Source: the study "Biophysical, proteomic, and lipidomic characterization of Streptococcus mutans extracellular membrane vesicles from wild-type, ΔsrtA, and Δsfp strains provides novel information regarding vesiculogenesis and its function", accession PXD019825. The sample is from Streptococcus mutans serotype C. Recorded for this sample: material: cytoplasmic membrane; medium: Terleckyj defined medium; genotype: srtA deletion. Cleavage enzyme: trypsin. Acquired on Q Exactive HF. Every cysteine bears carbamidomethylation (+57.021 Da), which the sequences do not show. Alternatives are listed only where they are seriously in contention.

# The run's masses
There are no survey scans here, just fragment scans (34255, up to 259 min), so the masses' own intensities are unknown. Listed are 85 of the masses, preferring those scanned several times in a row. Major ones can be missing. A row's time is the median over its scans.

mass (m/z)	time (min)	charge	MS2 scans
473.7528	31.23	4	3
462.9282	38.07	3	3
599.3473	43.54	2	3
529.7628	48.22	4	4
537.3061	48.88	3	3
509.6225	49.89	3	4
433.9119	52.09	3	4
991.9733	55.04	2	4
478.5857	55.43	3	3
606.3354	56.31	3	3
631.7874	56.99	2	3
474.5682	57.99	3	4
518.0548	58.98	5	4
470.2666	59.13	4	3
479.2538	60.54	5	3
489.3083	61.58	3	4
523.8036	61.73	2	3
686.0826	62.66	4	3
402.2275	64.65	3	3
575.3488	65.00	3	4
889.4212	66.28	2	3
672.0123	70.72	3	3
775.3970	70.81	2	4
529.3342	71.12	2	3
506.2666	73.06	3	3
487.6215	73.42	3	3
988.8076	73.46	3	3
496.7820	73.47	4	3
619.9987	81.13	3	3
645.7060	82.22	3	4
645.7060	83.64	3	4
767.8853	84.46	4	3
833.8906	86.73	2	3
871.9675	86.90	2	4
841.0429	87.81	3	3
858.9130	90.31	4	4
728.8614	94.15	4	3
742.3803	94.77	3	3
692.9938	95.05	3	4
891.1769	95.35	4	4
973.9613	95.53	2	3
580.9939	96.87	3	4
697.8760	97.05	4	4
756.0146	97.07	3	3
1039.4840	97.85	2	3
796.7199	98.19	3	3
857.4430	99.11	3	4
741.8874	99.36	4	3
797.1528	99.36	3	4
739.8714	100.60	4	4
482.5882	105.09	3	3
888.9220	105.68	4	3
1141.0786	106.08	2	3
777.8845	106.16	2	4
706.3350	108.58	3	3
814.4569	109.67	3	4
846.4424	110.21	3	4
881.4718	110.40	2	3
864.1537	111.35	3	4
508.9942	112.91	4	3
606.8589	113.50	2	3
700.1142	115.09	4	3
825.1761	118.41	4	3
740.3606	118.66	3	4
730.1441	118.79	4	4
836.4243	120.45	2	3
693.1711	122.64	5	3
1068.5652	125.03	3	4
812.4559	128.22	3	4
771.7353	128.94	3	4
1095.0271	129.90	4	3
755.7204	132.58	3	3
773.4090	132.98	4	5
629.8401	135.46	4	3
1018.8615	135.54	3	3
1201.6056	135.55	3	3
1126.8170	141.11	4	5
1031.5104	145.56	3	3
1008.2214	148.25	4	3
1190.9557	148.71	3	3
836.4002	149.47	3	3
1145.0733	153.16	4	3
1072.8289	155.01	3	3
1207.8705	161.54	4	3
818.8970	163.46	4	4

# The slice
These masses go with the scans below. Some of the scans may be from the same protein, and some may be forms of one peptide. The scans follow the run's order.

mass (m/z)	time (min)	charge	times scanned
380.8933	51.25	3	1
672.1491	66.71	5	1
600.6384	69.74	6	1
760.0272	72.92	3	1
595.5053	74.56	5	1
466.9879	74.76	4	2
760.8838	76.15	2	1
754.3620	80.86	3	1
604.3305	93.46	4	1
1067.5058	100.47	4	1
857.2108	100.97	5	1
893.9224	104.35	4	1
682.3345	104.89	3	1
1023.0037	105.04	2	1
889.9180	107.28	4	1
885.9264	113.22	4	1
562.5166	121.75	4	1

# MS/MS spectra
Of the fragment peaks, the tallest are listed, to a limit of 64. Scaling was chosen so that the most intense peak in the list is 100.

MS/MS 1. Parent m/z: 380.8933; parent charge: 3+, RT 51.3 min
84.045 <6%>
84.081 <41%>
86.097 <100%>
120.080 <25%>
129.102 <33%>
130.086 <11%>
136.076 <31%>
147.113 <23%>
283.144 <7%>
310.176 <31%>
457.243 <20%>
Candidates: {"LKSLEIFYK": 0.90}
Fragment matches: 84.05 is imm E-H2O, 84.08 is imm K-NH3, 86.10 is imm L/I, 120.08 is imm F, 129.10 is y1-H2O, 130.09 is y1-NH3, 136.08 is imm Y, 147.11 is y1, 310.18 is y2, 457.24 is y3

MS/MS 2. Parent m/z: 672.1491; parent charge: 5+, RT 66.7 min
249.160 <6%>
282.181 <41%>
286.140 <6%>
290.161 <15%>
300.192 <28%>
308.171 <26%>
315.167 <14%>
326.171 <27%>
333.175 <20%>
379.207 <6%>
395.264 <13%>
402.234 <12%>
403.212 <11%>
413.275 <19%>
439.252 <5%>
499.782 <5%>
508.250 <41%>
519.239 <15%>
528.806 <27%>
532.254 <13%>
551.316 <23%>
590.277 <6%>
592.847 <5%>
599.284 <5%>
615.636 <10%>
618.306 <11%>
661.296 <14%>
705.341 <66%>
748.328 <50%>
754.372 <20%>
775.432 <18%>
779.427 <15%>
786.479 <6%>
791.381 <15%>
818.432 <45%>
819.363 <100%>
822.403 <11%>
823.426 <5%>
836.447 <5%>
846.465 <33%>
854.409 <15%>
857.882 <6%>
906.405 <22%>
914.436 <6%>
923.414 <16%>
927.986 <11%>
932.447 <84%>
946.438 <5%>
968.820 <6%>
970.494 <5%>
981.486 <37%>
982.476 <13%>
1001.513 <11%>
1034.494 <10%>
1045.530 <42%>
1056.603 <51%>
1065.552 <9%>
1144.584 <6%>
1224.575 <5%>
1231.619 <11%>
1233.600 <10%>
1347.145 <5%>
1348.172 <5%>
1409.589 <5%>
Candidates: {"VEPKPIDIGDYQFGFHDDVKPIASTGKGPTK": 0.90}
Fragment matches: 282.18 is PIA internal, 286.14 is DIG internal, 326.17 is b3, 379.21 is y8-H2O^2, 402.23 is y4, 439.25 is PIDI internal, 528.81 is y11^2, 551.32 is b5, 592.85 is y12^2, 775.43 is y8, 779.43 is b7, 822.40 is y23^3, 846.47 is y9, 927.99 is y18^2, 1001.51 is y19^2, 1056.60 is y11, 1065.55 is y20^2, 1224.58 is y23-NH3^2, 1347.15 is y25^2
Probably co-isolated: GLHAEPWDKYISVADEGK (3+), giving 308.17 is b3, 333.18 is y3, 508.25 is b5, 519.24 is y5, 618.31 is y6, 705.34 is y7, 791.38 is b7, 906.41 is b8, 981.49 is y9

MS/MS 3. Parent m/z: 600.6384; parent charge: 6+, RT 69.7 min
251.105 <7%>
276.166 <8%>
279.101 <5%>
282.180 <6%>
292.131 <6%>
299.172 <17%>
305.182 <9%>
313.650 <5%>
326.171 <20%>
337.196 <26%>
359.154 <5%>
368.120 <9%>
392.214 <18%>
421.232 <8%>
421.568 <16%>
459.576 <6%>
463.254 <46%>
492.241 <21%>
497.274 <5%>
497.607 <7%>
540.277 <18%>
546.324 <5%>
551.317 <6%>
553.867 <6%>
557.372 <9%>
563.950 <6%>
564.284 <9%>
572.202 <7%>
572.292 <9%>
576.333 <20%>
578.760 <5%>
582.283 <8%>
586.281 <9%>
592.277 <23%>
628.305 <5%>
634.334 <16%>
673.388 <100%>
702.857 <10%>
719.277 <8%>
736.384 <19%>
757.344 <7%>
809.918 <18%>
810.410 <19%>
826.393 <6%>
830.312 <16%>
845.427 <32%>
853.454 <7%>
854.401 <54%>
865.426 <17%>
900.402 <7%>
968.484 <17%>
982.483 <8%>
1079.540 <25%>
Candidates: {"PENERVEPKPIDIGDYQFGFHDDVKPIASTGK": 0.90}
Fragment matches: 282.18 is PIA internal, 292.13 is YQ internal, 305.18 is y3, 313.65 is b5^2, 326.17 is VEP internal, 337.20 is y7^2, 368.12 is HDD internal, 392.21 is y4, 463.25 is y5, 540.28 is b9^2, 551.32 is PKPID internal, 563.95 is b15^3, 564.28 is b15^3 M+1, 576.33 is y6, 634.33 is y12^2, 673.39 is y7, 702.86 is b12^2, 736.38 is y14^2, 809.92 is y15^2, 845.43 is b15^2, 854.40 is b7, 865.43 is y16-NH3^2, 900.40 is b23^3, 982.48 is b17-NH3^2, 1079.54 is b9

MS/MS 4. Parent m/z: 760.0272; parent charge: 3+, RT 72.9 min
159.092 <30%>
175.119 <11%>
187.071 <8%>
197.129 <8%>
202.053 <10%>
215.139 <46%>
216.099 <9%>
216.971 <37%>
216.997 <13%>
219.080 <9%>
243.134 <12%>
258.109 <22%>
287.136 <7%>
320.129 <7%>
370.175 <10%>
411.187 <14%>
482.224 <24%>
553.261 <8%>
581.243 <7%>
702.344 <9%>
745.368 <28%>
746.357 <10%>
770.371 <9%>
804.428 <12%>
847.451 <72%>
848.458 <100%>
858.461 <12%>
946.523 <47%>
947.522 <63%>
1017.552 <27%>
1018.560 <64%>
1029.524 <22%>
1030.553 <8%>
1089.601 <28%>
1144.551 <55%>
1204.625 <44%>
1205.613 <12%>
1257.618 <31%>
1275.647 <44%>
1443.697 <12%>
Candidates: {"AM(ox)TNATVEWIDGNLGAHTTMK with an M+1 precursor": 0.90}
Fragment matches: 159.09 is imm W, 219.08 is b2, 287.14 is TNA internal, 320.13 is b3, 370.18 is b4-CH4SO, 745.37 is y7, 770.37 is b8-CH4SO, 858.46 is y8, 1029.52 is y10, 1144.55 is y11, 1257.62 is y12, 1443.70 is y13

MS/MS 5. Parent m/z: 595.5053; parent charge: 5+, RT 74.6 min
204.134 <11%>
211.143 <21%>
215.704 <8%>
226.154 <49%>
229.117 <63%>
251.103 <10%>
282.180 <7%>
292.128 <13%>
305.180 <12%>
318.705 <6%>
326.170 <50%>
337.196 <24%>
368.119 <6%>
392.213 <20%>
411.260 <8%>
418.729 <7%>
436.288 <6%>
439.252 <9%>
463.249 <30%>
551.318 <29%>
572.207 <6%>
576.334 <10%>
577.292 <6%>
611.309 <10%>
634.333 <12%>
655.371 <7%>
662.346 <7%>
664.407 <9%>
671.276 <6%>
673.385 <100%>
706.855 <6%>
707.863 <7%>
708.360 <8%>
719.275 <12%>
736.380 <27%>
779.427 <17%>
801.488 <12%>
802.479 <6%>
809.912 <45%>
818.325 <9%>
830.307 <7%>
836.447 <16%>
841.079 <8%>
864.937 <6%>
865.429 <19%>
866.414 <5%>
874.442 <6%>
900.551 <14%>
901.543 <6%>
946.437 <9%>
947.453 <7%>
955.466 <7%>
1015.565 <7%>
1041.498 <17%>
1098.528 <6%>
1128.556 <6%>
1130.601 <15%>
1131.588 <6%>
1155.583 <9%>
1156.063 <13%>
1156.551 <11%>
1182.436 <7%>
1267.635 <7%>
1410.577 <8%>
Relative to scan 2, this peptide measures about 383.22 Da lighter. Shared peaks include that scan's b3, b5 and b7. Moved by the same mass, divided by the ion's charge: scan 2's y8 to 392.21 (y4 here), y9 to 463.25 (y5 here), y11 to 673.39 (y7 here), y11^2 to 337.20 (y7^2 here), y18^2 to 736.38 (y14^2 here).
Candidates: {"VEPKPIDIGDYQFGFHDDVKPIASTGK": 0.99}
Fragment matches: 204.13 is y2, 211.14 is PI internal, 226.15 is PK internal, 229.12 is b2, 282.18 is PIA internal, 292.13 is YQ internal, 305.18 is y3, 326.17 is b3, 337.20 is y7^2, 368.12 is HDD internal, 392.21 is y4, 436.29 is PKPI internal, 439.25 is PIDI internal, 463.25 is y5, 551.32 is b5, 576.33 is y6, 634.33 is y12^2, 655.37 is y7-H2O, 664.41 is b6, 673.39 is y7, 707.86 is y13^2, 708.36 is y13^2 M+1, 736.38 is y14^2, 779.43 is b7, 801.49 is y8, 809.91 is y15^2, 864.94 is y16-H2O^2, 865.43 is y16-NH3^2, 900.55 is y9, 955.47 is y17^2, 1015.57 is y10, 1041.50 is y19^2, 1130.60 is y11

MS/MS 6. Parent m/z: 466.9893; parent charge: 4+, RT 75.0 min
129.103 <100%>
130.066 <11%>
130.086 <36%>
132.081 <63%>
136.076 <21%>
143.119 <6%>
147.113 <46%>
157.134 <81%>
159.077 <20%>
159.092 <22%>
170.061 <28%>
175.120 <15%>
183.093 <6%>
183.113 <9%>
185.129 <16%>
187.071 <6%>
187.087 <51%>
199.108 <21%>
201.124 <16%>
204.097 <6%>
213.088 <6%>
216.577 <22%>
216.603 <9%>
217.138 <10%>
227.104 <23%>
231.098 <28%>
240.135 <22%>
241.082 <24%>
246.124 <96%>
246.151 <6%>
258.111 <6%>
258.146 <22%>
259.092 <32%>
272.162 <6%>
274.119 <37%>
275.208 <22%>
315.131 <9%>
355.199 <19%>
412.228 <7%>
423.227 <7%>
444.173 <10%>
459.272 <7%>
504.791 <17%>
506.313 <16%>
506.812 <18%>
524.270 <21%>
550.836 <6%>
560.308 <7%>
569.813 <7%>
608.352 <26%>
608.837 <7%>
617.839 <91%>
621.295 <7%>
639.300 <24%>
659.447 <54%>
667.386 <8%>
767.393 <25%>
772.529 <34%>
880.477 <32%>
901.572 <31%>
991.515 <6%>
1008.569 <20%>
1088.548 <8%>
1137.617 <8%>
Candidates: {"SWEEVPEKIKDTFEK": 0.99}
Fragment matches: 129.10 is y1-H2O, 130.09 is y1-NH3, 147.11 is y1, 159.09 is imm W, 246.12 is a2, 258.15 is y2-H2O, 274.12 is b2, 355.20 is PEK internal, 412.23 is y10^3, 423.23 is y3, 504.79 is y8^2, 524.27 is y4, 560.31 is y9-H2O^2, 608.84 is y10-H2O^2, 617.84 is y10^2, 621.30 is y5-H2O, 639.30 is y5, 767.39 is y6, 880.48 is y7, 1008.57 is y8, 1137.62 is y9

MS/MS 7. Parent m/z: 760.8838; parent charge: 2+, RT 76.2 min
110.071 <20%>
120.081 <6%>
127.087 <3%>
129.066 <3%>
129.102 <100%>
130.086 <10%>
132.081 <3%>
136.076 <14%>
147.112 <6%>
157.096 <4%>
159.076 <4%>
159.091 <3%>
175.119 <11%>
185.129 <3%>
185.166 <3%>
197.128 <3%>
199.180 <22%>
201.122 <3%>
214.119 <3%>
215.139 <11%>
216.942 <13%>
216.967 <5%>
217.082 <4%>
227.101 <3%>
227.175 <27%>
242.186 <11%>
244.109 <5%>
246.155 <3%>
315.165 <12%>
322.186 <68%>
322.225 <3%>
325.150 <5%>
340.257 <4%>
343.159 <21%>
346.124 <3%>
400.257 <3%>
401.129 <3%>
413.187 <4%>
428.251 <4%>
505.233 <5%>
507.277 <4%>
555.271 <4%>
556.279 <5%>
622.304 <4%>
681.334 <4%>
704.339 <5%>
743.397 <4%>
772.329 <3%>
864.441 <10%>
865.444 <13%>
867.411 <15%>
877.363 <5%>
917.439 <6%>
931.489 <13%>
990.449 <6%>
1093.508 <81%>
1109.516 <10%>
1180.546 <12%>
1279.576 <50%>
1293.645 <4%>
Candidates: {"IKGEPEWMLDFR": 0.99}
Fragment matches: 120.08 is imm F, 159.09 is imm W, 175.12 is y1, 242.19 is b2, 315.17 is KGE internal, 322.19 is y2, 400.26 is a4, 428.25 is b4, 681.33 is y5, 704.34 is y11^2, 772.33 is PEWMLD internal, 867.41 is y6, 1093.51 is y8, 1279.58 is y10

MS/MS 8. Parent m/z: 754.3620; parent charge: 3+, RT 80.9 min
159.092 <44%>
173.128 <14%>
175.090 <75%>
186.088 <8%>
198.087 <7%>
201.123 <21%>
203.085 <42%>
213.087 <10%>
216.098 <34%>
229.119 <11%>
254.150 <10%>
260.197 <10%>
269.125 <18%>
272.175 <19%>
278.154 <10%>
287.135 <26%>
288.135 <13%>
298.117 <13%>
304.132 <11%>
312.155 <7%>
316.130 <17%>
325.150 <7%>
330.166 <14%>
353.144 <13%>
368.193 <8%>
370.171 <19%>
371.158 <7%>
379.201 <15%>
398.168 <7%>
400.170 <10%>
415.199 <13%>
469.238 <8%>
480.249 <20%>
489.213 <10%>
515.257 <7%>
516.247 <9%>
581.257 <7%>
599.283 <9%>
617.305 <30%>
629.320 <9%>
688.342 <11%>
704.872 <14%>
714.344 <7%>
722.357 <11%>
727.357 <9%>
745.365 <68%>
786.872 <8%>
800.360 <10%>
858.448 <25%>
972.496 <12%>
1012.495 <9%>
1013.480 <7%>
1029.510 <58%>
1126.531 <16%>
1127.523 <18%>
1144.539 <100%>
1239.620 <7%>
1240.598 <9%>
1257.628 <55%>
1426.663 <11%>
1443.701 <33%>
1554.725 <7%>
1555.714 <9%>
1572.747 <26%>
Candidates: {"AMTNATVEWIDGNLGAHTTMK": 0.99}
Fragment matches: 159.09 is imm W, 173.13 is TV-CO internal, 175.09 is a2, 186.09 is NA internal, 198.09 is TN-H2O internal, 201.12 is TV internal, 203.09 is b2, 216.10 is TN internal, 229.12 is VE internal, 269.13 is TNA-H2O internal, 278.15 is y2, 287.14 is TNA internal, 288.14 is EW-CO internal, 298.12 is EW-H2O internal, 304.13 is b3, 312.16 is TVE-H2O internal, 316.13 is EW internal, 330.17 is TVE internal, 379.20 is y3, 400.17 is b4-H2O, 415.20 is VEW internal, 480.25 is y4, 489.21 is b5, 515.26 is y10^2, 516.25 is TVEW internal, 617.31 is y5, 629.32 is y12^2, 688.34 is y6, 722.36 is y13^2, 727.36 is y7-H2O, 745.37 is y7, 786.87 is y14^2, 800.36 is b8-H2O, 858.45 is y8, 972.50 is y9, 1012.50 is y10-NH3, 1029.51 is y10, 1126.53 is y11-H2O, 1127.52 is y11-NH3, 1144.54 is y11, 1239.62 is y12-H2O, 1240.60 is y12-NH3, 1257.63 is y12, 1426.66 is y13-NH3, 1443.70 is y13, 1554.73 is y14-H2O, 1555.71 is b15-H2O, 1572.75 is y14

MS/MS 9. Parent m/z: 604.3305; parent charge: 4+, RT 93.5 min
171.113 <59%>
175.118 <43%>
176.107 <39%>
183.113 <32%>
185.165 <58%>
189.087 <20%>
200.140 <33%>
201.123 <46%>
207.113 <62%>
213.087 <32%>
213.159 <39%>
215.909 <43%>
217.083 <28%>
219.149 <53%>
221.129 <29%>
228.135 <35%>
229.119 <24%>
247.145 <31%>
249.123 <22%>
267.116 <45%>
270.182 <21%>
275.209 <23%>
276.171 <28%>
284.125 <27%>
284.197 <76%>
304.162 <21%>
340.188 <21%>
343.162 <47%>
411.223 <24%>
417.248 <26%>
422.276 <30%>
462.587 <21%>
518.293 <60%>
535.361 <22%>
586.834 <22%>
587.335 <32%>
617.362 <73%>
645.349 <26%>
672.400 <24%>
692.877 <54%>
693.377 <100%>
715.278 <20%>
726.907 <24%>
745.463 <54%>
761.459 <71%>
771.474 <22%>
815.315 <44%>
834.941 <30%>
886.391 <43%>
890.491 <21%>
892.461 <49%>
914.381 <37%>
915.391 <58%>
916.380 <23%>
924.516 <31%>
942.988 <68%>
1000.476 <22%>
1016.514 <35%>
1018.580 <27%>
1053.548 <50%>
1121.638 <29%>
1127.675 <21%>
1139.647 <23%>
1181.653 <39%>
Candidates: {"LGIVFTDTDSALKEYPELFKK": 0.90}
Fragment matches: 171.11 is b2, 270.18 is GIV internal, 275.21 is y2, 284.20 is b3, 340.19 is PEL internal, 417.25 is GIVF internal, 422.28 is y3, 518.29 is ELFK internal, 535.36 is y4, 726.91 is y12^2, 761.46 is y6, 834.94 is y14^2, 892.46 is y15^2, 924.52 is y7, 942.99 is y16^2, 1016.51 is y17^2, 1053.55 is y8, 1181.65 is y9

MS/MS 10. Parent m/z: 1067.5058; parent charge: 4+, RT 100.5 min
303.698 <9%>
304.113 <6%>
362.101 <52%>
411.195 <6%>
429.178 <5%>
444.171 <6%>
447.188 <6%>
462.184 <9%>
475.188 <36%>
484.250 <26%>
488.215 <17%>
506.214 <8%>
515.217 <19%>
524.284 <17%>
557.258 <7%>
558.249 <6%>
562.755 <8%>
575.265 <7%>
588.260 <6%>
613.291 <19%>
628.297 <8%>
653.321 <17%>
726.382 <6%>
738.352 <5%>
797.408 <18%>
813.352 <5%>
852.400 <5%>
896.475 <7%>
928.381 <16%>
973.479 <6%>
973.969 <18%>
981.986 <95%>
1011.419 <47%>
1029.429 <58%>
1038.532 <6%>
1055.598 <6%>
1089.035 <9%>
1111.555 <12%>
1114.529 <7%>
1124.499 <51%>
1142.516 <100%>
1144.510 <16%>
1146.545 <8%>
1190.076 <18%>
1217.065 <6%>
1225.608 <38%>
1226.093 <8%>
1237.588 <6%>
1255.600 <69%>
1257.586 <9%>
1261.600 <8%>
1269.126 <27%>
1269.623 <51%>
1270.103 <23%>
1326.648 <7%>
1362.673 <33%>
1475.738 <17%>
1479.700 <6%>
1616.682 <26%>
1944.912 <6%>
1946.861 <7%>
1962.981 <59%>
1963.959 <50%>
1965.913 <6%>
Candidates: {"SVSHIECDTIIMDDISASDTIPFNEIHNSQVALEHEAK with an M+1 precursor": 0.99}
Fragment matches: 304.11 is SDT internal, 362.10 is MDD internal, 411.20 is b4, 484.25 is y4, 488.22 is PFNE internal, 506.21 is b9-H2O^2, 515.22 is b9^2, 524.28 is b5, 562.76 is b10-H2O^2, 613.29 is y5, 628.30 is b11^2, 653.32 is b6, 726.38 is y6, 738.35 is PFNEIH internal, 797.41 is y7, 813.35 is b7, 896.48 is y8, 928.38 is b8, 973.48 is y17-NH3^2, 981.99 is y17^2, 1011.42 is b9-H2O, 1029.43 is b9, 1038.53 is y18^2, 1089.04 is y19^2, 1111.56 is y10, 1124.50 is b10-H2O, 1142.52 is b10, 1146.55 is y20^2, 1190.08 is y21^2, 1217.07 is y22-NH3^2, 1225.61 is y11, 1237.59 is b11-H2O, 1255.60 is b11, 1261.60 is b34^3, 1269.13 is y23^2, 1269.62 is y23^2 M+1, 1362.67 is y12, 1475.74 is y13, 1616.68 is b14, 1962.98 is y17

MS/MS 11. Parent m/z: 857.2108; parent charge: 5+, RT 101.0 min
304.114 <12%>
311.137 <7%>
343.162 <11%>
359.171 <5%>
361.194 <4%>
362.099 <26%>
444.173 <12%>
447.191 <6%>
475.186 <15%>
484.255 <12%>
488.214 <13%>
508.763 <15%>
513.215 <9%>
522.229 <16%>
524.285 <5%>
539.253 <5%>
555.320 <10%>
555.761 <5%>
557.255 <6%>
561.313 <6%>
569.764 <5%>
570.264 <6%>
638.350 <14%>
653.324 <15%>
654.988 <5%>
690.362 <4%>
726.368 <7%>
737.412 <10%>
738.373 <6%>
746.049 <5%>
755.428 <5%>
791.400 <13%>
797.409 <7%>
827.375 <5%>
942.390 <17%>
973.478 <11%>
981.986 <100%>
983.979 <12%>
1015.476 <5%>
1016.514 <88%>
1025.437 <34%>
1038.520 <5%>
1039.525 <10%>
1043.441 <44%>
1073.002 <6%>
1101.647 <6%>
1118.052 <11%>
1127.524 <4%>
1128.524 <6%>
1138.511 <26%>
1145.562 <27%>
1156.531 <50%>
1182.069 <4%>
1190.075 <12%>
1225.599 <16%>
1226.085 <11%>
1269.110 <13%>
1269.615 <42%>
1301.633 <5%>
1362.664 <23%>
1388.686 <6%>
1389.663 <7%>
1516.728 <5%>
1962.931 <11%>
Candidates: {"SVSHIECDTIIM(ox)DDISASDTIPFNEIHNSQVALEHEAK": 0.90}
Fragment matches: 304.11 is SDT internal, 359.17 is PFN internal, 484.26 is y4, 524.29 is b5, 653.32 is b6, 654.99 is y17^3, 726.37 is y6, 738.37 is y13^2, 797.41 is y7, 973.48 is y17-NH3^2, 981.99 is y17^2, 1038.52 is y18^2, 1190.08 is y21^2, 1225.60 is y11, 1269.11 is y23^2, 1362.66 is y12, 1962.93 is y17
Probably co-isolated: VLDGAVTVLDAQSGVEPQTETVWR (3+), giving 361.19 is y2, 561.31 is y4, 755.43 is b8, 791.40 is y6, 1016.51 is y8, 1301.63 is y11, 1516.73 is y13

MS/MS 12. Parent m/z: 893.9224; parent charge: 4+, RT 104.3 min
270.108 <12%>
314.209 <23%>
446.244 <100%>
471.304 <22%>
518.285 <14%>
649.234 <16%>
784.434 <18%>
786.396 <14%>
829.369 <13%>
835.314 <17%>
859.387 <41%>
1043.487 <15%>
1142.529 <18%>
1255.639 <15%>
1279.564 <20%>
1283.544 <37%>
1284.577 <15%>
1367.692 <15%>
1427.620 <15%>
Candidates: {"M(ox)PM(ox)QEWGPDLTGIDFDDIIYYQKPTDKPAR": 0.60, "anything else": 0.40}
Fragment matches: 270.11 is GPD internal, 471.30 is y4, 649.23 is b5, 784.43 is y7, 835.31 is b6

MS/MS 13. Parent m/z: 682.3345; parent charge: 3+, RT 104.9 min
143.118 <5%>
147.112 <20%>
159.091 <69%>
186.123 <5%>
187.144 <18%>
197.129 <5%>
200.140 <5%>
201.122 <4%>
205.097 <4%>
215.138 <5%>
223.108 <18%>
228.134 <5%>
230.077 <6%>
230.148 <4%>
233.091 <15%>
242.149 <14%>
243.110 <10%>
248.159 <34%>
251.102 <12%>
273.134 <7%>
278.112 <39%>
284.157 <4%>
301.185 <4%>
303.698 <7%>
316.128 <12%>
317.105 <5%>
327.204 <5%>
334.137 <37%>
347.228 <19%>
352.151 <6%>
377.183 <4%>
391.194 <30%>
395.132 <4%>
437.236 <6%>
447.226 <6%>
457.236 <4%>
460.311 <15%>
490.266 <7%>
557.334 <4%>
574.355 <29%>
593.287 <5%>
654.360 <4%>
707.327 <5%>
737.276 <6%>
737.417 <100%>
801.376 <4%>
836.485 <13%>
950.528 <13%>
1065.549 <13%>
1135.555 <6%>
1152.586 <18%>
Candidates: {"YSTIQNWSDNVYNLVTK": 0.99}
Fragment matches: 147.11 is y1, 159.09 is imm W, 187.14 is TI-CO internal, 197.13 is TI-H2O internal, 200.14 is NL-CO internal, 201.12 is VT internal, 215.14 is TI internal, 223.11 is a2, 228.13 is NL internal, 230.08 is DN internal, 230.15 is y2-H2O, 233.09 is b2-H2O, 242.15 is IQ internal, 243.11 is QN internal, 248.16 is y2, 251.10 is b2, 278.11 is YN internal, 317.11 is SDN internal, 327.20 is NLV internal, 334.14 is b3-H2O, 347.23 is y3, 352.15 is b3, 377.18 is NVY internal, 391.19 is YNL internal, 447.23 is b4-H2O, 457.24 is TIQN internal, 460.31 is y4, 490.27 is VYNL internal, 557.33 is y5-NH3, 574.36 is y5, 593.29 is b5, 707.33 is b6, 737.42 is y6, 836.49 is y7, 950.53 is y8, 1065.55 is y9, 1135.56 is y10-NH3, 1152.59 is y10

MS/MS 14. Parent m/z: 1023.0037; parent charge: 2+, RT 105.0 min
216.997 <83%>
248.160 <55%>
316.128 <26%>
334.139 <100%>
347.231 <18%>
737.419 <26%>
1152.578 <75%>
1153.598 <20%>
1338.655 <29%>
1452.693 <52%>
The same neutral mass as scan 13, in a different charge state and at about the same time. Recurring here: that scan's y2, y3, y6 and y10.
Candidates: {"YSTIQNWSDNVYNLVTK": 0.90}
Fragment matches: 248.16 is y2, 334.14 is b3-H2O, 347.23 is y3, 737.42 is y6, 1152.58 is y10, 1338.66 is y11, 1452.69 is y12

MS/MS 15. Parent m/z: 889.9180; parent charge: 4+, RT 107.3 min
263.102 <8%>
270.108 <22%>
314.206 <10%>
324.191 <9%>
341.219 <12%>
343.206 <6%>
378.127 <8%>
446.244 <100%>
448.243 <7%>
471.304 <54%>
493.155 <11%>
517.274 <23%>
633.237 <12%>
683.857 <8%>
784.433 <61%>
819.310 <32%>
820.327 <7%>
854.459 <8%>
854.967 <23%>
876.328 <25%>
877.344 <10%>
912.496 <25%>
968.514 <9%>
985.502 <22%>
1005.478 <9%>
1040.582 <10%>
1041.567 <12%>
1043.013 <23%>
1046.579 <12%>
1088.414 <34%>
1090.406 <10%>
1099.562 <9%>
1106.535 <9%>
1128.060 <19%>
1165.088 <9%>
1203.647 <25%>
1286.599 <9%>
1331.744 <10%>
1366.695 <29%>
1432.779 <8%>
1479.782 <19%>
Candidates: {"M(ox)PMQEWGPDLTGIDFDDIIYYQKPTDKPAR": 0.65, "MPM(ox)QEWGPDLTGIDFDDIIYYQKPTDKPAR": 0.25}
Same sequence; the site is what is uncertain.
Fragment matches for the first candidate: 263.10 is DF internal, 270.11 is GPD internal, 343.21 is y3, 378.13 is DFD internal, 471.30 is y4, 493.16 is DFDD internal, 517.27 is YQKP internal, 633.24 is b5, 683.86 is y11^2, 784.43 is y7, 819.31 is b6, 854.46 is y14^2, 876.33 is b7, 985.50 is y16^2, 1040.58 is y9, 1043.01 is y17^2, 1088.41 is b9, 1099.56 is y18^2, 1128.06 is y19^2, 1203.65 is y10, 1366.70 is y11, 1479.78 is y12

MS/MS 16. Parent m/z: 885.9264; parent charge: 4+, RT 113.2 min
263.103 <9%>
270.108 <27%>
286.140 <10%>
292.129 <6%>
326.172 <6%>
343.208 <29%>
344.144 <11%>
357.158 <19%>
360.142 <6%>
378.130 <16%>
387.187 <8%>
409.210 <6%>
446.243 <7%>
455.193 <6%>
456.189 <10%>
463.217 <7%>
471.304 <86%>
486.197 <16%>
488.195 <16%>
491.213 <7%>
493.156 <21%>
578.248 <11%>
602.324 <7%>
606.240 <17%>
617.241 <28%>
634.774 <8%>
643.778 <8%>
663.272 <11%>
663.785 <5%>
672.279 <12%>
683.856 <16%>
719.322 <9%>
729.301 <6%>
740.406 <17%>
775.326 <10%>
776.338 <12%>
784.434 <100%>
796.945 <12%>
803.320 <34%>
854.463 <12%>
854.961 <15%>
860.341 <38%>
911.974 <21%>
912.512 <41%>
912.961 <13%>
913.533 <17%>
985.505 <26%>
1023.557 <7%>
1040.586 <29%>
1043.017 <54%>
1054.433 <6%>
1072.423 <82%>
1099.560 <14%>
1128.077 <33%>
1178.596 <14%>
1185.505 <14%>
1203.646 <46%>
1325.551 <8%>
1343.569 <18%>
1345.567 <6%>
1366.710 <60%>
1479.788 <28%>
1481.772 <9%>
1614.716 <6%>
Candidates: {"MPMQEWGPDLTGIDFDDIIYYQKPTDKPAR": 0.90, "PMMQEWGPDLTGIDFDDIIYYQKPTDKPAR": 0.10}
Two adjacent residues could be the other way round.
Fragment matches for the first candidate: 263.10 is DF internal, 270.11 is GPD internal, 286.14 is GID internal, 292.13 is YQ internal, 326.17 is PDL internal, 343.21 is y3, 344.14 is DDI internal, 357.16 is PMQ internal, 360.14 is b3, 378.13 is DFD internal, 387.19 is DLTG internal, 455.19 is YYQ internal, 456.19 is WGPD internal, 471.30 is y4, 488.20 is b4, 491.21 is IDFD internal, 493.16 is DFDD internal, 602.32 is y10^2, 617.24 is b5, 672.28 is PMQEW internal, 683.86 is y11^2, 729.30 is PMQEWG internal, 740.41 is y12^2, 775.33 is a6, 784.43 is y7, 796.95 is y13^2, 803.32 is b6, 854.46 is y14^2, 854.96 is y14^2 M+1, 860.34 is b7, 911.97 is y15^2, 912.51 is y8, 985.51 is y16^2, 1023.56 is y9-NH3, 1040.59 is y9, 1043.02 is y17^2, 1072.42 is b9, 1099.56 is y18^2, 1128.08 is y19^2, 1178.60 is y20^2, 1185.51 is b10, 1203.65 is y10, 1325.55 is b12-H2O, 1343.57 is b12, 1366.71 is y11, 1479.79 is y12

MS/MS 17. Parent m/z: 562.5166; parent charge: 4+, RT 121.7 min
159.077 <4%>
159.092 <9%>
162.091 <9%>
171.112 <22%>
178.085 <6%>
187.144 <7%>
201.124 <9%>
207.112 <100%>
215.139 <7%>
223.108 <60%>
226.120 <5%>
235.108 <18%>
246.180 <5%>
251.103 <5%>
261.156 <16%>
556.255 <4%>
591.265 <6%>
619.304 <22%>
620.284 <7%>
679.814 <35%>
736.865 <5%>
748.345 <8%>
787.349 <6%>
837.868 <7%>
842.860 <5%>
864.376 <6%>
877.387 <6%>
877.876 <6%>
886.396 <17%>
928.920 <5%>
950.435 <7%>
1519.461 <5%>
Candidates: {"AYLAGASAQYESEVVYHNM(ox)K": 0.60, "anything else": 0.40}
Fragment matches: 207.11 is a2, 235.11 is b2, 591.27 is y15^3, 877.39 is y15-H2O^2, 877.88 is y15-NH3^2, 886.40 is y15^2, 950.44 is y17^2

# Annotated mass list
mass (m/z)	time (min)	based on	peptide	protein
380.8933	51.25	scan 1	LKSLEIFYK	sufB
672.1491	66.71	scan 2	VEPKPIDIGDYQFGFHDDVKPIASTGKGPTK	sufB
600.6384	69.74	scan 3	PENERVEPKPIDIGDYQFGFHDDVKPIASTGK	sufB
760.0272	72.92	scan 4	AM(ox)TNATVEWIDGNLGAHTTMK with an M+1 precursor	sufB
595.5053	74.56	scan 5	VEPKPIDIGDYQFGFHDDVKPIASTGK	sufB
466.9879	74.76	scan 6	SWEEVPEKIKDTFEK	sufB
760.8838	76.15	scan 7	IKGEPEWMLDFR	sufB
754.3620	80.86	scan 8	AMTNATVEWIDGNLGAHTTMK	sufB
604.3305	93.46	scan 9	LGIVFTDTDSALKEYPELFKK	sufB
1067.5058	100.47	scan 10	SVSHIECDTIIMDDISASDTIPFNEIHNSQVALEHEAK with an M+1 precursor	sufB
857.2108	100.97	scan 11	SVSHIECDTIIM(ox)DDISASDTIPFNEIHNSQVALEHEAK	sufB
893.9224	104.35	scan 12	M(ox)PM(ox)QEWGPDLTGIDFDDIIYYQKPTDKPAR (uncertain)	sufB, if the peptide is right
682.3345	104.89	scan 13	YSTIQNWSDNVYNLVTK	sufB
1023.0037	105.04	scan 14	YSTIQNWSDNVYNLVTK	sufB
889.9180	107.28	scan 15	M(ox)PMQEWGPDLTGIDFDDIIYYQKPTDKPAR (site uncertain)	sufB
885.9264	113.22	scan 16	MPMQEWGPDLTGIDFDDIIYYQKPTDKPAR	sufB
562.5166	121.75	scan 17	AYLAGASAQYESEVVYHNM(ox)K (uncertain)	sufB, if the peptide is right

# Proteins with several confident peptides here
- Scans 1, 2, 3, 4, 5, 6, 7, 8, 9, 10, 11, 13, 14, 15 and 16: 11 peptides of Fe-S cluster assembly protein SufB (sufB, A0AAX1K1K6). These scans cover residues 2-37, 46-111, 145-165, 264-280, 284-304 and 375-412 of its 471 residues. Scans 12 and 17 may belong here too.